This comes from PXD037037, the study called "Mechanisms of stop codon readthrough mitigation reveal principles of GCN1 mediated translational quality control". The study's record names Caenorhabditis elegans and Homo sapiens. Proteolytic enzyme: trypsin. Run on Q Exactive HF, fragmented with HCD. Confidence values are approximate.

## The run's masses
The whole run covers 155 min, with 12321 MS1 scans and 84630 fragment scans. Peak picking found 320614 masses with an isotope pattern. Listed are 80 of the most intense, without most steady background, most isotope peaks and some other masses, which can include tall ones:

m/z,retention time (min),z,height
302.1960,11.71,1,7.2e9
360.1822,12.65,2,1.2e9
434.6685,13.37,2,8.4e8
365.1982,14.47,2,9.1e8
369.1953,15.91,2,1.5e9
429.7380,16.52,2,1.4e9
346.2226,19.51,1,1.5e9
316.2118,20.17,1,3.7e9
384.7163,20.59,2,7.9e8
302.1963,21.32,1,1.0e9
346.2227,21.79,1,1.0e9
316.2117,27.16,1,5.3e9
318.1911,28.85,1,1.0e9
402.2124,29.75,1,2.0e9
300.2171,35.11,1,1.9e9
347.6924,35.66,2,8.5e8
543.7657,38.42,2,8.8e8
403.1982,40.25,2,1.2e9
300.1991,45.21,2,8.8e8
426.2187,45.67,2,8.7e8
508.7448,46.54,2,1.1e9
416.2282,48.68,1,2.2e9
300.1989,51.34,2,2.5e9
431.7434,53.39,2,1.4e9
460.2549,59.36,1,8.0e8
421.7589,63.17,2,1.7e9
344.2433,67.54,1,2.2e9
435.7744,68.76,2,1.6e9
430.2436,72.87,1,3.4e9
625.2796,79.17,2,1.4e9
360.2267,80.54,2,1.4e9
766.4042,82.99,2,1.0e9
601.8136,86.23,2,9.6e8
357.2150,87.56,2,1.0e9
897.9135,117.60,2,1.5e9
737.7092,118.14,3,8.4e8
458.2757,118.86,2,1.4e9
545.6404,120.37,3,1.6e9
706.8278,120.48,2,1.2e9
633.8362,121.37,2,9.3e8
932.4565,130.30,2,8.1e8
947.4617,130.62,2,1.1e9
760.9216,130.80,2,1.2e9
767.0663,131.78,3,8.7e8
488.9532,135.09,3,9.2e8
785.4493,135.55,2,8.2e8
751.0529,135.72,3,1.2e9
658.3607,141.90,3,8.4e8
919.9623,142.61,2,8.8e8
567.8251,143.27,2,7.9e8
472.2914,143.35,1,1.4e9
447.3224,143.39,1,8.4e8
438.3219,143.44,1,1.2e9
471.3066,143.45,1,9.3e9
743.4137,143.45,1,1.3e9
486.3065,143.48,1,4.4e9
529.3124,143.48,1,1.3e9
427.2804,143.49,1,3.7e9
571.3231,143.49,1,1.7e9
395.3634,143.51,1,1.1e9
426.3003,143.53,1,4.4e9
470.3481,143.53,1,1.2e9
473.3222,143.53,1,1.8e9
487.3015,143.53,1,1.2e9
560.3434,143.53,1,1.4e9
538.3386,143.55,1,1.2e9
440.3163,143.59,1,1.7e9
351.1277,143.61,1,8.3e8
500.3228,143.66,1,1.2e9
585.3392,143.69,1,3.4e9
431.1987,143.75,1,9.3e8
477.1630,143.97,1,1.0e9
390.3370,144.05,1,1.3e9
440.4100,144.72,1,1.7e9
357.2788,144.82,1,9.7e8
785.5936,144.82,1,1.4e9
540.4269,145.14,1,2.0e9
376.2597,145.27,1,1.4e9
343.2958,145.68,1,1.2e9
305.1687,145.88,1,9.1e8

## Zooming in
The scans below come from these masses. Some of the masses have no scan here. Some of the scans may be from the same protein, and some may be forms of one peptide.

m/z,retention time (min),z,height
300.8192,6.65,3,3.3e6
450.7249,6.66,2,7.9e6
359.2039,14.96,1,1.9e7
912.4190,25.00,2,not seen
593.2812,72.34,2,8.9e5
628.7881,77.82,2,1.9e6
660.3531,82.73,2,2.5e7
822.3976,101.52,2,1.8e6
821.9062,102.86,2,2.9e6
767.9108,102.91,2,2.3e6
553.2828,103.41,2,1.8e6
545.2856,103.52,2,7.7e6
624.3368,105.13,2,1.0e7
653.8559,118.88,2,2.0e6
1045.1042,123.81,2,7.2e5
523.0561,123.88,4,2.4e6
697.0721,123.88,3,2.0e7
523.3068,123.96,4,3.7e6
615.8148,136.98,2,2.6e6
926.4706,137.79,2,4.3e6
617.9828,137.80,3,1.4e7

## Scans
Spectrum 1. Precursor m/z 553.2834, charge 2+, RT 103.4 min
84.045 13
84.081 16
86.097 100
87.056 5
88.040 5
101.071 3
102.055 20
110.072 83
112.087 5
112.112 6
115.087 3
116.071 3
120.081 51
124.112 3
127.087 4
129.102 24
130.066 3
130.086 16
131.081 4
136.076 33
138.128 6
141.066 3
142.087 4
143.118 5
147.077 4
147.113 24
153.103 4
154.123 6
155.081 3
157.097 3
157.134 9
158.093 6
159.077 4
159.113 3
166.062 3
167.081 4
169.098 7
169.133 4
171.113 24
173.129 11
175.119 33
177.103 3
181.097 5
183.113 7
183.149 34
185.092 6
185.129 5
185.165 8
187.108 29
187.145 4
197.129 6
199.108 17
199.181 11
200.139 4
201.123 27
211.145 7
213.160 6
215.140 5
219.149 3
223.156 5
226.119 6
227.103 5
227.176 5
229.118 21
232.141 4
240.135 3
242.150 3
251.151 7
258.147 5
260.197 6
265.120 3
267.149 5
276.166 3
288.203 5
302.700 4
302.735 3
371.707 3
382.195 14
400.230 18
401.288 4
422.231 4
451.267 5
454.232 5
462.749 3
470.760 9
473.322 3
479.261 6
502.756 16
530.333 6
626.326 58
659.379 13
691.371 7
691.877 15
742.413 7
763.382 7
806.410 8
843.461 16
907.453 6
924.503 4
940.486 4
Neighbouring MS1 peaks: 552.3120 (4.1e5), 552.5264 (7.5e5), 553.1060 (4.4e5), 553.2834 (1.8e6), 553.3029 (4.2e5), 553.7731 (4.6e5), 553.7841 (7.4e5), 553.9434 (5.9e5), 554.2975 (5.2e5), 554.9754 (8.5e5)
Candidate peptides:
1. TPTM[+15.9949]EELLR (confidence 99%)
Peaks accounted for: 175.119 = y1 | 288.203 = y2 | 401.288 = y3 | 530.333 = y4 | 659.379 = y5 | 806.410 = y6 | 907.453 = y7 | 454.232 = y7++ | 502.756 = y8++ | 199.108 = b2 | 158.093 = y1-NH3 | 742.413 = y6-CH4SO | 843.461 = y7-CH4SO | 422.231 = y7-CH4SO++ | 470.760 = y8-CH4SO++ | 181.097 = b2-H2O | 171.113 = a2 | 84.045 = imm E-H2O | 86.097 = imm L/I | 102.055 = imm E | 112.087 = imm R-NH3

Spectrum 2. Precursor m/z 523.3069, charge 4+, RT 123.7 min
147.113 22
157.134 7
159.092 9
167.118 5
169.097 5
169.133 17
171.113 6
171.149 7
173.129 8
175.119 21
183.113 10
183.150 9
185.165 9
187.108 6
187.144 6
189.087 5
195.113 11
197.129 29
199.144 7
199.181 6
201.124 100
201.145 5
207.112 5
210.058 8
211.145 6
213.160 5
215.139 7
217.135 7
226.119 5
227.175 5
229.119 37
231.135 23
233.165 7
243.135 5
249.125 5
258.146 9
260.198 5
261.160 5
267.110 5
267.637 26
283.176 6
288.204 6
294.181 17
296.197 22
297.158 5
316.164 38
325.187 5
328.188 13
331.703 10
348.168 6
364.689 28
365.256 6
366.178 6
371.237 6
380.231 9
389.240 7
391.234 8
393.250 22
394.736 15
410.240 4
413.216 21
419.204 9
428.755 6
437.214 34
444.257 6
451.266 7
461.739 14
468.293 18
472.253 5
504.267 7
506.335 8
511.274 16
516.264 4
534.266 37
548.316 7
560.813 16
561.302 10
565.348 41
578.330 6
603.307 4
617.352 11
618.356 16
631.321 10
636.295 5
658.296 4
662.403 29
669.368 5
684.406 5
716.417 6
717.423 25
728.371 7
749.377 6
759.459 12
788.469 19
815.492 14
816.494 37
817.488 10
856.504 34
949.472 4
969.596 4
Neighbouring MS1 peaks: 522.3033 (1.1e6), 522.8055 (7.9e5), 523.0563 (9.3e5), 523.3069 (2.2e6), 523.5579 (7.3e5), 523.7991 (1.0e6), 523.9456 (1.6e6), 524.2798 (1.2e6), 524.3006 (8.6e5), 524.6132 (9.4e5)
Candidate peptides:
1. EHVAPPPPPVVIPPPPPPVR as its M+1 isotope (confidence 99%)
Peaks accounted for: 175.119 = y1 | 371.237 = y3 | 468.293 = y4 | 565.348 = y5 | 283.176 = y5++ | 662.403 = y6 | 331.703 = y6++ | 759.459 = y7 | 380.231 = y7++ | 856.504 = y8 | 428.755 = y8++ | 969.596 = y9 | 267.110 = b2 | 366.178 = b3 | 437.214 = b4 | 534.266 = b5 | 267.637 = b5++ | 631.321 = b6 | 316.164 = b6++ | 728.371 = b7 | 364.689 = b7++ | 413.216 = b8++ | 461.739 = b9++ | 511.274 = b10++ | 560.813 = b11++ | 617.352 = b12++ | 451.266 = y4-NH3 | 548.316 = y5-NH3 | 348.168 = b3-H2O | 419.204 = b4-H2O | 294.181 = PPV internal | 296.197 = PVV internal | 391.234 = PPPV internal | 393.250 = PPVV internal | 506.335 = PPVVI internal

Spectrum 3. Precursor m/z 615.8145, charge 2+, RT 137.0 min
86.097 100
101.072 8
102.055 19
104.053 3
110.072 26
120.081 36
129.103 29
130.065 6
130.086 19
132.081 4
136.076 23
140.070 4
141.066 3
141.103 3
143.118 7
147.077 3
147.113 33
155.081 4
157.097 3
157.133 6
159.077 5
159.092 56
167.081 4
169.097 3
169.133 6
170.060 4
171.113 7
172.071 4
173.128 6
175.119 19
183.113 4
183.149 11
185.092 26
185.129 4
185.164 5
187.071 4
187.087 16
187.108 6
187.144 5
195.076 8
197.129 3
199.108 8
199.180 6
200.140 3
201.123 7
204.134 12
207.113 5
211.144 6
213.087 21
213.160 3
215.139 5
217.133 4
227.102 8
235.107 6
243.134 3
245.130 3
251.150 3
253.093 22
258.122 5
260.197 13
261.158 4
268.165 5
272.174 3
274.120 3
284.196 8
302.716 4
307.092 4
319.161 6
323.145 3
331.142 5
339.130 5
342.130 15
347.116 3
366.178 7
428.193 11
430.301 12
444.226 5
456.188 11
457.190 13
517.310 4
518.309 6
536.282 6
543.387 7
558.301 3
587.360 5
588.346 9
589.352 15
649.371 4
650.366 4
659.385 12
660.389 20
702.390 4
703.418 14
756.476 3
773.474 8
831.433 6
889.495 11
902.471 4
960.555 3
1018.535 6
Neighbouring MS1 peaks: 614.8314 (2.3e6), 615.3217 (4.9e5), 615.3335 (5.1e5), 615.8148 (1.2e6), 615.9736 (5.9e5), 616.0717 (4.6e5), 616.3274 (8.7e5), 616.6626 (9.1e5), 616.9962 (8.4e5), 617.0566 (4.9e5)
Candidate peptides:
1. DPEWC[+57.0215]IGLIK (confidence 99%)
Peaks accounted for: 147.113 = y1 | 260.197 = y2 | 430.301 = y4 | 543.387 = y5 | 703.418 = y6 | 889.495 = y7 | 1018.535 = y8 | 558.301 = y9++ | 213.087 = b2 | 342.130 = b3 | 129.103 = y1-H2O | 130.086 = y1-NH3 | 195.076 = b2-H2O | 185.092 = a2 | 284.196 = IGL internal | 331.142 = C[+57.0215]IG internal | 444.226 = C[+57.0215]IGL internal | 86.097 = imm L/I | 102.055 = imm E | 159.092 = imm W

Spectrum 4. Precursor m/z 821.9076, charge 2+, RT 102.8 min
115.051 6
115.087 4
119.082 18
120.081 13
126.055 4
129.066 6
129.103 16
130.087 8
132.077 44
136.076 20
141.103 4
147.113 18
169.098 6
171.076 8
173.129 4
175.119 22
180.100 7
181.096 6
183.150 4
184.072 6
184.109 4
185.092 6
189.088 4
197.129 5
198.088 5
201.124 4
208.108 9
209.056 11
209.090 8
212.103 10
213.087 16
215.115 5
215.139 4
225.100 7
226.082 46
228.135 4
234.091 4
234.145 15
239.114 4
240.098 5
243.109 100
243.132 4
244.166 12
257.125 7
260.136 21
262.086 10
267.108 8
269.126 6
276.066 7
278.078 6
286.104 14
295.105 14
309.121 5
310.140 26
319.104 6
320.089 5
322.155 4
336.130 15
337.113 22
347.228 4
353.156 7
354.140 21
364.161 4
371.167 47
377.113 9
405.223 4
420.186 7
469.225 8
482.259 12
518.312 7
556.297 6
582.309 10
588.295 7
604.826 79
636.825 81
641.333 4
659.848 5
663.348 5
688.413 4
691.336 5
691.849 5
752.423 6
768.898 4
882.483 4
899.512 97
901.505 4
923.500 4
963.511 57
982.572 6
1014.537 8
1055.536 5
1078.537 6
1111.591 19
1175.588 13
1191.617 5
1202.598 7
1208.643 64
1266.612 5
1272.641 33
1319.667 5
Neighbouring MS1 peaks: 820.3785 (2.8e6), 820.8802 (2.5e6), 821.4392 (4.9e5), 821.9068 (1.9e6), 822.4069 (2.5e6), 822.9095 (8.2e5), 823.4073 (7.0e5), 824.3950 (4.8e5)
Candidate peptides:
1. NQQPPDPNGILFM[+15.9949]R (confidence 99%)
Peaks accounted for: 175.119 = y1 | 322.155 = y2 | 469.225 = y3 | 582.309 = y4 | 963.511 = y8 | 482.259 = y8++ | 1078.537 = y9 | 1175.588 = y10 | 588.295 = y10++ | 1272.641 = y11 | 636.825 = y11++ | 243.109 = b2 | 371.167 = b3 | 405.223 = y3-CH4SO | 518.312 = y4-CH4SO | 688.413 = y6-CH4SO | 899.512 = y8-CH4SO | 1014.537 = y9-CH4SO | 1111.591 = y10-CH4SO | 556.297 = y10-CH4SO++ | 1208.643 = y11-CH4SO | 604.826 = y11-CH4SO++ | 691.849 = y12-H2O++ | 225.100 = b2-H2O | 226.082 = b2-NH3 | 353.156 = b3-H2O | 354.140 = b3-NH3 | 215.115 = a2 | 269.126 = PNG internal | 310.140 = PPD internal | 120.081 = imm F

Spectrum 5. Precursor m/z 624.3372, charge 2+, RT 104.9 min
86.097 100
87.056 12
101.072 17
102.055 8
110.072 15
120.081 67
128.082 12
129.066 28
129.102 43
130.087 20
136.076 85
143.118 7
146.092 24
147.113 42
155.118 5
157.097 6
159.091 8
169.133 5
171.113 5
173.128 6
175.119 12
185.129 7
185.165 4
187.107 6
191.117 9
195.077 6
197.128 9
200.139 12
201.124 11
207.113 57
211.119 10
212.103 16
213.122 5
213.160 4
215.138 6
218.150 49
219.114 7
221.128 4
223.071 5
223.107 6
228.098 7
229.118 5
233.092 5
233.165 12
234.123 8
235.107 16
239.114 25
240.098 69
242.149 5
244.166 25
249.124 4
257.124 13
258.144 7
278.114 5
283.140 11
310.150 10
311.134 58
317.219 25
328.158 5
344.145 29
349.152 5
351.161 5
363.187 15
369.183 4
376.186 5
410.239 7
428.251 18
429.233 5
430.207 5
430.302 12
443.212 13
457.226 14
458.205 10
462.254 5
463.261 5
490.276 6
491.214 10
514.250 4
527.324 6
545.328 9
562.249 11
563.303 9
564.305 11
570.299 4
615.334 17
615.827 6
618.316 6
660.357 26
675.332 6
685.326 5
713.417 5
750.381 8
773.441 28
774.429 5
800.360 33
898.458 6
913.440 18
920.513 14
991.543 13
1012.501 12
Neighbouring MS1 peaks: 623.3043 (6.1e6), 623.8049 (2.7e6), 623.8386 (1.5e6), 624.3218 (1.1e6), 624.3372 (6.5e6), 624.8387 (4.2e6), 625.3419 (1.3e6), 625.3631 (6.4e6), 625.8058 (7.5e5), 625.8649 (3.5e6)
Candidate peptides:
1. QQAFIDDIVAK (confidence 99%)
Peaks accounted for: 147.113 = y1 | 218.150 = y2 | 317.219 = y3 | 430.302 = y4 | 545.328 = y5 | 660.357 = y6 | 773.441 = y7 | 920.513 = y8 | 991.543 = y9 | 257.124 = b2 | 328.158 = b3 | 129.102 = y1-H2O | 130.087 = y1-NH3 | 200.139 = y2-H2O | 201.124 = y2-NH3 | 527.324 = y5-H2O | 239.114 = b2-H2O | 240.098 = b2-NH3 | 310.150 = b3-H2O | 311.134 = b3-NH3 | 458.205 = b4-NH3 | 570.299 = b5-H2O | 685.326 = b6-H2O | 800.360 = b7-H2O | 913.440 = b8-H2O | 1012.501 = b9-H2O | 101.072 = a1 | 615.334 = p-H2O++ | 615.827 = p-NH3++ | 143.118 = VA-CO internal | 171.113 = VA internal | 185.165 = IV-CO internal | 191.117 = AF-CO internal | 213.160 = IV internal | 219.114 = AF internal | 229.118 = ID internal | 344.145 = IDD internal | 376.186 = FID internal | 443.212 = DDIV internal | 457.226 = IDDI internal | 491.214 = FIDD internal | 86.097 = imm L/I | 120.081 = imm F
Likely interfering peptide: AYNFWTVSEK (2+, m/z 622.80): 235.107 = b2 | 349.152 = b3 | 363.187 = y3 | 462.254 = y4 | 563.303 = y5

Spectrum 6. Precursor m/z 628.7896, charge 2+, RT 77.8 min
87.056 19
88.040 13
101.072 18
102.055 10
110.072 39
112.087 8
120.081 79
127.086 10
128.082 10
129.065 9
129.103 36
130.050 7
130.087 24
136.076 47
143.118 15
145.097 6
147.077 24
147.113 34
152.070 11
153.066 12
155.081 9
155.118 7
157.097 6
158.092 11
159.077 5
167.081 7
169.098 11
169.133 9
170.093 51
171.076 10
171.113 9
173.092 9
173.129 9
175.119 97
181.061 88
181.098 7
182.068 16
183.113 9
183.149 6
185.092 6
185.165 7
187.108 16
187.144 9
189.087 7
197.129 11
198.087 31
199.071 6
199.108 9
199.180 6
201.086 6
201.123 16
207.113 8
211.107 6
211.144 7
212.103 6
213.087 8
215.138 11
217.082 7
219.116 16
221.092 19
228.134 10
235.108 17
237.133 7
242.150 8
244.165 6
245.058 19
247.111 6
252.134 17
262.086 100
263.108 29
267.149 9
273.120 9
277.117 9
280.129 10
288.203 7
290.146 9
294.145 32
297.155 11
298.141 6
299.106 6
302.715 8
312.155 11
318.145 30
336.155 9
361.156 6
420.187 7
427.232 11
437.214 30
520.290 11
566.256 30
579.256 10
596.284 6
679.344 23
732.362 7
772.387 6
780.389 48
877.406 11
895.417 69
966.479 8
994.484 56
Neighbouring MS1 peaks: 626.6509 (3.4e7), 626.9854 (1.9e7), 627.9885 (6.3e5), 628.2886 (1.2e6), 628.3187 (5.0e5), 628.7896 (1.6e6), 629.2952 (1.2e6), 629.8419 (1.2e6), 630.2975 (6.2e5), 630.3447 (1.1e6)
Candidate peptides:
1. NM[+15.9949]VDTLEFDR as its M+1 isotope (confidence 99%)
Peaks accounted for: 175.119 = y1 | 290.146 = y2 | 437.214 = y3 | 566.256 = y4 | 679.344 = y5 | 780.389 = y6 | 895.417 = y7 | 994.484 = y8 | 262.086 = b2 | 361.156 = b3 | 158.092 = y1-NH3 | 273.120 = y2-NH3 | 420.187 = y3-NH3 | 877.406 = y7-H2O | 198.087 = b2-CH4SO | 245.058 = b2-NH3 | 297.155 = b3-CH4SO | 87.056 = a1 | 596.284 = p-CH4SO++ | 88.040 = imm D | 102.055 = imm E | 112.087 = imm R-NH3 | 120.081 = imm F

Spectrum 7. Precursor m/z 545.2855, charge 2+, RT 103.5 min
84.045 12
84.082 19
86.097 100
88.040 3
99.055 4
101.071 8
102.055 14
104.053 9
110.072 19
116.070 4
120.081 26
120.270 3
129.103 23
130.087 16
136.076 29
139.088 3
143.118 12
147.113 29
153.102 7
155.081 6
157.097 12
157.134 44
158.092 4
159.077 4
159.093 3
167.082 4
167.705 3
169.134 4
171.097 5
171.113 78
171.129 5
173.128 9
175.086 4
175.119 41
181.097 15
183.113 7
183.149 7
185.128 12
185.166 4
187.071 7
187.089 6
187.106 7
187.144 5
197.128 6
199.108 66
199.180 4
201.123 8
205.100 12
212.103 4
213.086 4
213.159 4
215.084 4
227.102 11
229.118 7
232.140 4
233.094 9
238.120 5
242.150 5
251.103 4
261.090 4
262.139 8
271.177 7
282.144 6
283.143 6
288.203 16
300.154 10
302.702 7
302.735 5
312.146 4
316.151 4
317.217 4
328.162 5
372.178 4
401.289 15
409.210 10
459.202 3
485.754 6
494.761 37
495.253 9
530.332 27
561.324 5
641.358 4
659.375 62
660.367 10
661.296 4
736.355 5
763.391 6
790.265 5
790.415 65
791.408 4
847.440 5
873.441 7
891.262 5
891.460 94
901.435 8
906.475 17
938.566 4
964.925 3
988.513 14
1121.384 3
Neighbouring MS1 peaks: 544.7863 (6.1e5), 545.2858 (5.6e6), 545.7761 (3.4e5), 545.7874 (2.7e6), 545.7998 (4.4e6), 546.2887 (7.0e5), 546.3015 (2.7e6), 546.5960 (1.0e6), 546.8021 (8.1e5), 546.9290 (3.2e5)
Relative to scan 1, the neutral mass is about 16.00 Da lighter. The peaks in common include scan 1's b2, y1, y2, y3, y4 and y5. Moved by the same mass, divided by the ion's charge: that scan's y6 to 790.415, y7 to 891.460, y8++ to 494.761.
Candidate peptides:
1. TPTMEELLR (confidence 99%)
Peaks accounted for: 175.119 = y1 | 288.203 = y2 | 401.289 = y3 | 530.332 = y4 | 659.375 = y5 | 790.415 = y6 | 891.460 = y7 | 988.513 = y8 | 494.761 = y8++ | 199.108 = b2 | 300.154 = b3 | 158.092 = y1-NH3 | 271.177 = y2-NH3 | 641.358 = y5-H2O | 485.754 = y8-H2O++ | 181.097 = b2-H2O | 282.144 = b3-H2O | 171.113 = a2 | 205.100 = TM-CO internal | 215.084 = TM-H2O internal | 233.094 = TM internal | 261.090 = ME internal | 372.178 = EEL internal | 84.045 = imm E-H2O | 86.097 = imm L/I | 102.055 = imm E | 104.053 = imm M

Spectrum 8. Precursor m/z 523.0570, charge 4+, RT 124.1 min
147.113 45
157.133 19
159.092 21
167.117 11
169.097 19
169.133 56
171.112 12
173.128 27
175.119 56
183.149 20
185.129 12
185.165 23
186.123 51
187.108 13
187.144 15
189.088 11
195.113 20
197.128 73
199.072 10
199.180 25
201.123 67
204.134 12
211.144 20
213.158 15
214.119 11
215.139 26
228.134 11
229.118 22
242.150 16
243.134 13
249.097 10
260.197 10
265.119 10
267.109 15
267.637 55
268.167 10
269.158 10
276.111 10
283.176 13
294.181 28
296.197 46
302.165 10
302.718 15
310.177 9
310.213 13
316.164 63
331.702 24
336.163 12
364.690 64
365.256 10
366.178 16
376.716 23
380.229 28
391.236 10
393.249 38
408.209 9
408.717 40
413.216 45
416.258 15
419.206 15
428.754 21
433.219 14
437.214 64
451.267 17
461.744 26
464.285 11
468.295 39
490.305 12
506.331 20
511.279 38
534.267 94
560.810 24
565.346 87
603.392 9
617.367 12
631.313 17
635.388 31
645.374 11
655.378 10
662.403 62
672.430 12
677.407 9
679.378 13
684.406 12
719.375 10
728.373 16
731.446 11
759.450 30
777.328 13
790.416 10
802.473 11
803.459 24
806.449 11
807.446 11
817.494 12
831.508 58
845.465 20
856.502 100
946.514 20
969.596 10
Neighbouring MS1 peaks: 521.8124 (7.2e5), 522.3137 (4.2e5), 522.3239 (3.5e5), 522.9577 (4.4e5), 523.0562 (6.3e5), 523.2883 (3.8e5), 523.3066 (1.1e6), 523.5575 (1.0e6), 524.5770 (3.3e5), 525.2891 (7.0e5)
Candidate peptides:
1. EHVAPPPPPVVIPPPPPPVR (confidence 99%)
Peaks accounted for: 175.119 = y1 | 186.123 = y3++ | 468.295 = y4 | 565.346 = y5 | 283.176 = y5++ | 662.403 = y6 | 331.702 = y6++ | 759.450 = y7 | 380.229 = y7++ | 856.502 = y8 | 428.754 = y8++ | 969.596 = y9 | 267.109 = b2 | 366.178 = b3 | 437.214 = b4 | 534.267 = b5 | 267.637 = b5++ | 631.313 = b6 | 316.164 = b6++ | 728.373 = b7 | 364.690 = b7++ | 413.216 = b8++ | 461.744 = b9++ | 511.279 = b10++ | 560.810 = b11++ | 451.267 = y4-NH3 | 645.374 = y6-NH3 | 249.097 = b2-H2O | 419.206 = b4-H2O | 167.117 = PP-CO internal | 169.097 = AP internal | 169.133 = PV-CO internal | 171.112 = VA internal | 183.149 = IP-CO internal | 185.165 = VI-CO internal | 195.113 = PP internal | 197.128 = PV internal | 211.144 = IP internal | 213.158 = VI internal | 268.167 = VAP internal | 294.181 = PPV internal | 296.197 = PVV internal | 310.213 = VIP internal | 391.236 = PPPV internal | 393.249 = PPVV internal | 490.305 = PPPVV internal | 506.331 = PPVVI internal

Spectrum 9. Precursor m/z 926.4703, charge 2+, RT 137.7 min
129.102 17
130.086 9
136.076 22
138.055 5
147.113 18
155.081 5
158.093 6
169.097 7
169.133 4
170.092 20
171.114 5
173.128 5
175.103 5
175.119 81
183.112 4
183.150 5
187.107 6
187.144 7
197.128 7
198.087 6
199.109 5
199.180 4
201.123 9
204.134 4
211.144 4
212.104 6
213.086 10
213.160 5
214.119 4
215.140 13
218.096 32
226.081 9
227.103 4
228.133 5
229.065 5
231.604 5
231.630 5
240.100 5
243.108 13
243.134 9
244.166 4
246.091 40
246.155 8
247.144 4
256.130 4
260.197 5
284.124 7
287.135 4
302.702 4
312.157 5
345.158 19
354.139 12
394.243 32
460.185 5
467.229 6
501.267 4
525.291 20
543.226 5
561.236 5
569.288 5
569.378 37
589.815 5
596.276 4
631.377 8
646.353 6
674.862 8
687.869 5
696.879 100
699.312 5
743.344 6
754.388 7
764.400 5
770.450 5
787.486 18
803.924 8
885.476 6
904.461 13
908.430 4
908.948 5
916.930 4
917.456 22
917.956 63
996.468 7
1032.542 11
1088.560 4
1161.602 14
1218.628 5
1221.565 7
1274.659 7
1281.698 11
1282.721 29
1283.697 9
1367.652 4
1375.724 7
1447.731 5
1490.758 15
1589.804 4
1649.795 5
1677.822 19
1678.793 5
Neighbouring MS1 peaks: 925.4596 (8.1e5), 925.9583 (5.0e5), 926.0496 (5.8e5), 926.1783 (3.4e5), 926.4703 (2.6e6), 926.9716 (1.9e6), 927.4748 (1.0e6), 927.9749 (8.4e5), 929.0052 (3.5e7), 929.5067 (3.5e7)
Candidate peptides:
1. NMVDTLEFDRLTLER (confidence 99%)
Peaks accounted for: 175.119 = y1 | 631.377 = y5 | 787.486 = y6 | 525.291 = y8++ | 589.815 = y9++ | 646.353 = y10++ | 696.879 = y11++ | 754.388 = y12++ | 803.924 = y13++ | 246.091 = b2 | 345.158 = b3 | 460.185 = b4 | 561.236 = b5 | 1221.565 = b10 | 1677.822 = b14 | 158.093 = y1-NH3 | 287.135 = y2-NH3 | 501.267 = y4-NH3 | 770.450 = y6-NH3 | 885.476 = y7-NH3 | 1032.542 = y8-NH3 | 1161.602 = y9-NH3 | 1274.659 = y10-NH3 | 1375.724 = y11-NH3 | 687.869 = y11-H2O++ | 1490.758 = y12-NH3 | 1589.804 = y13-NH3 | 229.065 = b2-NH3 | 543.226 = b5-H2O | 218.096 = a2 | 917.456 = p-H2O++ | 917.956 = p-NH3++ | 187.144 = TL-CO internal | 197.128 = TL-H2O internal | 215.140 = TL internal | 243.134 = LE internal

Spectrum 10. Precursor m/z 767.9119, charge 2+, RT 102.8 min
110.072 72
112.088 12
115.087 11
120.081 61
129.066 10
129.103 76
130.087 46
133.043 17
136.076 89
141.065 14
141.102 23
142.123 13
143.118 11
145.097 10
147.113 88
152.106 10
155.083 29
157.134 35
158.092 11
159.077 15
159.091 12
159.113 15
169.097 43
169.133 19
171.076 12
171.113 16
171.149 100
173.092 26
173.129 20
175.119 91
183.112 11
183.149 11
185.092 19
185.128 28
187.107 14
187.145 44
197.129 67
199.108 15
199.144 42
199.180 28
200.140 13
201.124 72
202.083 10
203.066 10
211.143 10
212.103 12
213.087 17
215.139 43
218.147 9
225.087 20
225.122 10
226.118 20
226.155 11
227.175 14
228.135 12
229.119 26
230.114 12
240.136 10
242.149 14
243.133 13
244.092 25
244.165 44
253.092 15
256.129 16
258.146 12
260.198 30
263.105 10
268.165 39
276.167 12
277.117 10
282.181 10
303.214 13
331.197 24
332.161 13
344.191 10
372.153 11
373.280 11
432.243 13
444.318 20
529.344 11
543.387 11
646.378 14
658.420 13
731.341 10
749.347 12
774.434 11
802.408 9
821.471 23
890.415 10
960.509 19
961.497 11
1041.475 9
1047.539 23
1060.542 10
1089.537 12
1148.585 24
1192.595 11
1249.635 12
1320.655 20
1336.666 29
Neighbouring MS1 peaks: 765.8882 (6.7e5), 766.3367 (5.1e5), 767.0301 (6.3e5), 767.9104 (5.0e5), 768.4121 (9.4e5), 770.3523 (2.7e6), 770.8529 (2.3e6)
Candidate peptides:
1. LTATTSWQTLTSPK (confidence 99%)
Peaks accounted for: 147.113 = y1 | 244.165 = y2 | 331.197 = y3 | 432.243 = y4 | 646.378 = y6 | 774.434 = y7 | 960.509 = y8 | 1047.539 = y9 | 1148.585 = y10 | 1249.635 = y11 | 1320.655 = y12 | 215.139 = b2 | 129.103 = y1-H2O | 130.087 = y1-NH3 | 226.155 = y2-H2O | 197.129 = b2-H2O | 268.165 = b3-H2O | 187.145 = a2 | 159.091 = imm W

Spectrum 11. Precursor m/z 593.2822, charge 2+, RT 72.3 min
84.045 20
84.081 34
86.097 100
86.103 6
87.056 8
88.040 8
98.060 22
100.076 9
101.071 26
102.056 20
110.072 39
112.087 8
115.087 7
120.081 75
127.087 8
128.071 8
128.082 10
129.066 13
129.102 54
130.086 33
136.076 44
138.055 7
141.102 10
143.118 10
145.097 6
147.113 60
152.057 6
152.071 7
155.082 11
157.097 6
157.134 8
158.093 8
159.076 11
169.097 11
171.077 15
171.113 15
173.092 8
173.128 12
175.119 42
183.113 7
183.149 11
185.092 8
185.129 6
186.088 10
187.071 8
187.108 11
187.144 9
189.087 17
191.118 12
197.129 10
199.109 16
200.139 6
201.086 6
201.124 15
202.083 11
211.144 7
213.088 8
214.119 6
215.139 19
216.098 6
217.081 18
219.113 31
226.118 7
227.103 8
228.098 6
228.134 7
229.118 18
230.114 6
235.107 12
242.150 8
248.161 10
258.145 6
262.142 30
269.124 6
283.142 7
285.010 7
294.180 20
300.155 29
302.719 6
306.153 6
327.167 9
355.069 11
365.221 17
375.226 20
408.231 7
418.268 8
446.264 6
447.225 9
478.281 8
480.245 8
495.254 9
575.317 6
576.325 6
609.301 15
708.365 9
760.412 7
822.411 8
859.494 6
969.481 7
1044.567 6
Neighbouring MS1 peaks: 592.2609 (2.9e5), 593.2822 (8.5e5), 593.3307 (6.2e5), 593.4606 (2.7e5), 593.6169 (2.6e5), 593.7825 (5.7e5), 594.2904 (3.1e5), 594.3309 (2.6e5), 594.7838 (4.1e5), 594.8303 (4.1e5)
Candidate peptides:
1. TDFNVNSGGFK (confidence 99%)
Peaks accounted for: 147.113 = y1 | 294.180 = y2 | 408.231 = y4 | 495.254 = y5 | 609.301 = y6 | 708.365 = y7 | 822.411 = y8 | 969.481 = y9 | 217.081 = b2 | 129.102 = y1-H2O | 130.086 = y1-NH3 | 189.087 = a2 | 84.081 = imm K-NH3 | 87.056 = imm N | 88.040 = imm D | 120.081 = imm F

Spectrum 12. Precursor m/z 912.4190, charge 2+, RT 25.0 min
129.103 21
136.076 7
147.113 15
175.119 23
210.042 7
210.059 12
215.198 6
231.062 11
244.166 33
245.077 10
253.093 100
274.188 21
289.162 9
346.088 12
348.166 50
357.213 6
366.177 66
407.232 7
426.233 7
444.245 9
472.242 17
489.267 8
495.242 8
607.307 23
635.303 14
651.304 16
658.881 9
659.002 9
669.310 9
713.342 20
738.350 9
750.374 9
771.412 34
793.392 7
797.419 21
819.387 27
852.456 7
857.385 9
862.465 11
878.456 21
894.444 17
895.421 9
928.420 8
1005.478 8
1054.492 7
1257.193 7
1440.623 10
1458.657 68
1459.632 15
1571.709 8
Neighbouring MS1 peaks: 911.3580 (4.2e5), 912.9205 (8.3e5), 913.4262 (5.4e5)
Candidate peptides:
1. HDIPSTSSAASTSSSSSSK (confidence 99%)
Peaks accounted for: 147.113 = y1 | 495.242 = y5 | 669.310 = y7 | 857.385 = y9 | 928.420 = y10 | 1458.657 = y16 | 253.093 = b2 | 366.177 = b3 | 651.304 = b6 | 738.350 = b7 | 1054.492 = b11 | 129.103 = y1-H2O | 1440.623 = y16-H2O | 348.166 = b3-H2O

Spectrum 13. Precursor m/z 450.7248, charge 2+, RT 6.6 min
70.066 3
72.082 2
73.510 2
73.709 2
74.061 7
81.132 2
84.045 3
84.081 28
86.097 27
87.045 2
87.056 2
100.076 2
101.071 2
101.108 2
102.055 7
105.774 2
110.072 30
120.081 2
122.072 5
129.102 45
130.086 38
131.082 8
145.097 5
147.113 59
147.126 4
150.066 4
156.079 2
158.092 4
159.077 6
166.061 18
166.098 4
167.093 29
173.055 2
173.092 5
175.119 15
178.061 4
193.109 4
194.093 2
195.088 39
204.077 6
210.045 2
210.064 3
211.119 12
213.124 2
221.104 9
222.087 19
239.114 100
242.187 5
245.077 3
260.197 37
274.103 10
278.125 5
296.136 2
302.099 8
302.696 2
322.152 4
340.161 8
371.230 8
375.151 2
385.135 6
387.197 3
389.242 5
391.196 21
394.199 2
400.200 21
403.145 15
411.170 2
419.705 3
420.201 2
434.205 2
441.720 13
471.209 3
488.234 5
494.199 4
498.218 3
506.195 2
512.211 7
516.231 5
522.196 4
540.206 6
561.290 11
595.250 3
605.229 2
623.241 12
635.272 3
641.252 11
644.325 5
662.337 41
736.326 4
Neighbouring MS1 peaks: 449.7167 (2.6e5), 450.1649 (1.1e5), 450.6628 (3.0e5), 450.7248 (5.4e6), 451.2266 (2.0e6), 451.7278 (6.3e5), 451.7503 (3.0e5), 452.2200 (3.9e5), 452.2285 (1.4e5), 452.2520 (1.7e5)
Candidate peptides:
1. THTGDELK (confidence 99%)
Peaks accounted for: 147.113 = y1 | 260.197 = y2 | 389.242 = y3 | 561.290 = y5 | 662.337 = y6 | 400.200 = y7++ | 239.114 = b2 | 340.161 = b3 | 512.211 = b5 | 641.252 = b6 | 129.102 = y1-H2O | 130.086 = y1-NH3 | 242.187 = y2-H2O | 371.230 = y3-H2O | 644.325 = y6-H2O | 391.196 = y7-H2O++ | 221.104 = b2-H2O | 322.152 = b3-H2O | 494.199 = b5-H2O | 623.241 = b6-H2O | 736.326 = b7-H2O | 74.061 = a1 | 211.119 = a2 | 441.720 = p-H2O++ | 131.082 = TG-CO internal | 159.077 = TG internal | 173.055 = GD internal | 245.077 = DE internal | 274.103 = TGD internal | 278.125 = HTG-H2O internal | 296.136 = HTG internal | 302.099 = GDE internal | 403.145 = TGDE internal | 84.045 = imm E-H2O | 84.081 = imm K-NH3 | 86.097 = imm L/I | 101.108 = imm K | 102.055 = imm E | 110.072 = imm H

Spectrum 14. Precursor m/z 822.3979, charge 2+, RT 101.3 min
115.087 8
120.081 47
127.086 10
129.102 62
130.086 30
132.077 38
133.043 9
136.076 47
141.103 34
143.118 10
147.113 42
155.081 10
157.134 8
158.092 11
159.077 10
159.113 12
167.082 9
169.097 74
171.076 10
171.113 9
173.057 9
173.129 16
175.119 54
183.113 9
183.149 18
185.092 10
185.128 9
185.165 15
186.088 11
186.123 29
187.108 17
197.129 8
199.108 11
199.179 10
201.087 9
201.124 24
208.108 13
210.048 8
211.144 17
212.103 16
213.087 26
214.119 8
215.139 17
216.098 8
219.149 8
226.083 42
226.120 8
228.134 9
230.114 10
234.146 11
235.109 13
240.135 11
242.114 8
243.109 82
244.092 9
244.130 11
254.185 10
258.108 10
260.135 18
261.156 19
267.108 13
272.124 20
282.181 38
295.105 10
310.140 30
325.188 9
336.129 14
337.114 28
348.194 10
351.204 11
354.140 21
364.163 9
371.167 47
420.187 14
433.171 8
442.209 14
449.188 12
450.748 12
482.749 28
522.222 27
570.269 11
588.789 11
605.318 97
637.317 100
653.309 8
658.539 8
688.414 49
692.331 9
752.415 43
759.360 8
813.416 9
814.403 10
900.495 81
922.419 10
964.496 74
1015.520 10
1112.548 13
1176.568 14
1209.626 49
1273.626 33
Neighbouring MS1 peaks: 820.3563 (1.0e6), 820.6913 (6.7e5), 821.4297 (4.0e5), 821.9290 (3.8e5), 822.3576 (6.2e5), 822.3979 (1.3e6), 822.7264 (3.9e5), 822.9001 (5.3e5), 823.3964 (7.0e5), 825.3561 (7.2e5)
Compared with scan 4, the neutral mass is about 0.98 Da heavier. Recurring here: that scan's b2, b3 and y1. Shifted by that mass, divided by the ion's charge: that scan's y8 to 964.496, y8++ to 482.749, y10 to 1176.568, y10++ to 588.789, y11 to 1273.626.
Candidate peptides:
1. NQQPPDPN[+0.9840]GILFM[+15.9949]R (confidence 80%)
Peaks accounted for: 175.119 = y1 | 752.415 = y6 | 964.496 = y8 | 482.749 = y8++ | 1176.568 = y10 | 588.789 = y10++ | 1273.626 = y11 | 637.317 = y11++ | 243.109 = b2 | 371.167 = b3 | 158.092 = y1-NH3 | 688.414 = y6-CH4SO | 900.495 = y8-CH4SO | 450.748 = y8-CH4SO++ | 1015.520 = y9-CH4SO | 1209.626 = y11-CH4SO | 605.318 = y11-CH4SO++ | 226.083 = b2-NH3 | 354.140 = b3-NH3 | 310.140 = PPD internal | 522.222 = PPDPN[+0.9840] internal | 120.081 = imm F

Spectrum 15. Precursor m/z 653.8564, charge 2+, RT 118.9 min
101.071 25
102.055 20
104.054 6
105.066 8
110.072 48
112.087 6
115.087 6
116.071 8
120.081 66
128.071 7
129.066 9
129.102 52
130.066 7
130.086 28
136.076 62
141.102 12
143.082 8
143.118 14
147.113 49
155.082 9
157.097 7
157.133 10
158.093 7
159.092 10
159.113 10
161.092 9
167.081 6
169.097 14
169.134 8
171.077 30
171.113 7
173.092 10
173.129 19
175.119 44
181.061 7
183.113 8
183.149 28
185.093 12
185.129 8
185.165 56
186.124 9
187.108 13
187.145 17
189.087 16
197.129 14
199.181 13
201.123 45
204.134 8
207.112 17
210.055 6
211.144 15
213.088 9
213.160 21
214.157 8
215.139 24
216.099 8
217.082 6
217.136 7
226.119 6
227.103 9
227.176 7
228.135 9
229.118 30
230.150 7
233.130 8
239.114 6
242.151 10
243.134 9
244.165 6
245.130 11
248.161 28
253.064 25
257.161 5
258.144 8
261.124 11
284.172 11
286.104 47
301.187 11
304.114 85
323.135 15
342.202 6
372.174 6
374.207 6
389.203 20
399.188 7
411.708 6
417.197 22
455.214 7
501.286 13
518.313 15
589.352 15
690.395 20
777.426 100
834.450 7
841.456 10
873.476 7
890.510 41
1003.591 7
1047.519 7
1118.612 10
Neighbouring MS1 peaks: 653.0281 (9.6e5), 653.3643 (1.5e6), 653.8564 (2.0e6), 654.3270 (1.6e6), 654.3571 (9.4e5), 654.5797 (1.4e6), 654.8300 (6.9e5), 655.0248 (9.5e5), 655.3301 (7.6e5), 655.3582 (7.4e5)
Candidate peptides:
1. STDLISTAPFVR (confidence 99%)
Peaks accounted for: 175.119 = y1 | 518.313 = y4 | 589.352 = y5 | 690.395 = y6 | 777.426 = y7 | 890.510 = y8 | 1003.591 = y9 | 1118.612 = y10 | 189.087 = b2 | 304.114 = b3 | 417.197 = b4 | 158.093 = y1-NH3 | 257.161 = y2-NH3 | 501.286 = y4-NH3 | 873.476 = y8-NH3 | 171.077 = b2-H2O | 286.104 = b3-H2O | 399.188 = b4-H2O | 161.092 = a2 | 389.203 = a4 | 342.202 = DLI internal | 112.087 = imm R-NH3 | 120.081 = imm F

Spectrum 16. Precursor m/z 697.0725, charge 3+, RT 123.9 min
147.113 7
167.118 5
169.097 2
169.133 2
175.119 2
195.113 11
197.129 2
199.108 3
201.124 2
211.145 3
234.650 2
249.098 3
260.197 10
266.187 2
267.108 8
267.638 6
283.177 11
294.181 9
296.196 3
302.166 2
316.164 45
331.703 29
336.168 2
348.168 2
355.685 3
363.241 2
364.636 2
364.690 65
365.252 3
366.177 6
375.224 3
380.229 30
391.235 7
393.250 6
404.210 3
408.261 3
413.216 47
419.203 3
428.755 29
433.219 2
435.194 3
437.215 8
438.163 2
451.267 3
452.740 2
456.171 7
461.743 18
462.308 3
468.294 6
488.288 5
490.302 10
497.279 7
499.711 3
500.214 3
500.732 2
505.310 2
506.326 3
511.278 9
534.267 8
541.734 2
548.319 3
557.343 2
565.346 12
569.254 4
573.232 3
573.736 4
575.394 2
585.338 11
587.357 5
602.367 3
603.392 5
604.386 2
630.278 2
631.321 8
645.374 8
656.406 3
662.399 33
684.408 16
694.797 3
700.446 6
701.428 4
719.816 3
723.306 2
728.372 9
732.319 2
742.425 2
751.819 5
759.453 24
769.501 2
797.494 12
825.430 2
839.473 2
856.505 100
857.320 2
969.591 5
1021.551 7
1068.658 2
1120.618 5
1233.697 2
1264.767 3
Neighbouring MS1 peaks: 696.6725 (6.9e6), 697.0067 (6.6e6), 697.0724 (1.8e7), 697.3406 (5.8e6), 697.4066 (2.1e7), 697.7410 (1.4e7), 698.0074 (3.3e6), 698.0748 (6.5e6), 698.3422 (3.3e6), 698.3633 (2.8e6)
The same neutral mass as scan 8, at another charge and at about the same time. Shared peaks include that scan's y5++, y6, y6++, y7, y7++, y8, y8++ and y9.
Candidate peptides:
1. EHVAPPPPPVVIPPPPPPVR (confidence 99%)
Peaks accounted for: 175.119 = y1 | 468.294 = y4 | 234.650 = y4++ | 565.346 = y5 | 283.177 = y5++ | 662.399 = y6 | 331.703 = y6++ | 759.453 = y7 | 380.229 = y7++ | 856.505 = y8 | 428.755 = y8++ | 969.591 = y9 | 1068.658 = y10 | 267.108 = b2 | 366.177 = b3 | 437.215 = b4 | 534.267 = b5 | 267.638 = b5++ | 631.321 = b6 | 316.164 = b6++ | 728.372 = b7 | 364.690 = b7++ | 825.430 = b8 | 413.216 = b8++ | 461.743 = b9++ | 1021.551 = b10 | 511.278 = b10++ | 1120.618 = b11 | 1233.697 = b12 | 451.267 = y4-NH3 | 548.319 = y5-NH3 | 645.374 = y6-NH3 | 742.425 = y7-NH3 | 839.473 = y8-NH3 | 249.098 = b2-H2O | 348.168 = b3-H2O | 419.203 = b4-H2O | 355.685 = b7-H2O++ | 404.210 = b8-H2O++ | 452.740 = b9-H2O++ | 167.118 = PP-CO internal | 169.097 = AP internal | 169.133 = PV-CO internal | 195.113 = PP internal | 197.129 = PV internal | 211.145 = IP internal | 294.181 = PPV internal | 296.196 = PVV internal | 391.235 = PPPV internal | 393.250 = PPVV internal | 488.288 = PPPPV internal | 490.302 = PPPVV internal | 585.338 = PPPPPV internal | 587.357 = PPPPVV internal

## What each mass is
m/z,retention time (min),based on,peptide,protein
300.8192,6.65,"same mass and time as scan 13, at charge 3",THTGDELK,eps-8
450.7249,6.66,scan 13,THTGDELK,eps-8
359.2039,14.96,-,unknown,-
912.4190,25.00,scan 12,HDIPSTSSAASTSSSSSSK,WD repeat-containing protein 89 (Q22540)
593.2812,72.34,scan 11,TDFNVNSGGFK,cubn-1
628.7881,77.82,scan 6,NM[+15.9949]VDTLEFDR as its M+1 isotope,eps-8
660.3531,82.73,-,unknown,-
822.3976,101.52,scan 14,NQQPPDPN[+0.9840]GILFM[+15.9949]R (uncertain),"eps-8, if the peptide is right"
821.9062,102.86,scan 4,NQQPPDPNGILFM[+15.9949]R,eps-8
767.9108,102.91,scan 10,LTATTSWQTLTSPK,cubn-1
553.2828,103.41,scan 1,TPTM[+15.9949]EELLR,eps-8
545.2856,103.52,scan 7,TPTMEELLR,eps-8
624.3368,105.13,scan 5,QQAFIDDIVAK,eps-8
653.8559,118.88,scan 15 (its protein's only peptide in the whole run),STDLISTAPFVR,C03G6.17 (rests on one peptide)
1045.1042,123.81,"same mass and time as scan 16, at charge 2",EHVAPPPPPVVIPPPPPPVR,eps-8
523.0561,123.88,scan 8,EHVAPPPPPVVIPPPPPPVR,eps-8
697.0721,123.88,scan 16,EHVAPPPPPVVIPPPPPPVR,eps-8
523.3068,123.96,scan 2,EHVAPPPPPVVIPPPPPPVR as its M+1 isotope,eps-8
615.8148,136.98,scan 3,DPEWC[+57.0215]IGLIK,WD repeat-containing protein 89 (Q22540)
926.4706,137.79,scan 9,NMVDTLEFDRLTLER,eps-8
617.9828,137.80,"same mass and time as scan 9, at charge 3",NMVDTLEFDRLTLER,eps-8

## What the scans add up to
- Scans 1, 2, 4, 5, 6, 7, 8, 9, 13 and 16: 7 peptides of SH3 domain-containing protein (eps-8, A0A4V0IJW4). These scans cover residues 320-333, 489-503, 595-605, 717-745 and 882-889 of its 918 residues. Scan 14 may belong here too.
- Scans 3 and 12: 2 peptides of WD repeat-containing protein 89 (CELE_T18D3.1, Q22540). These scans cover residues 261-270 and 412-430 of its 523 residues.
- Scans 10 and 11: 2 peptides of Cubilin homolog (cubn-1, Q20911). These scans cover residues 3492-3502 and 3519-3532 of its 4047 residues.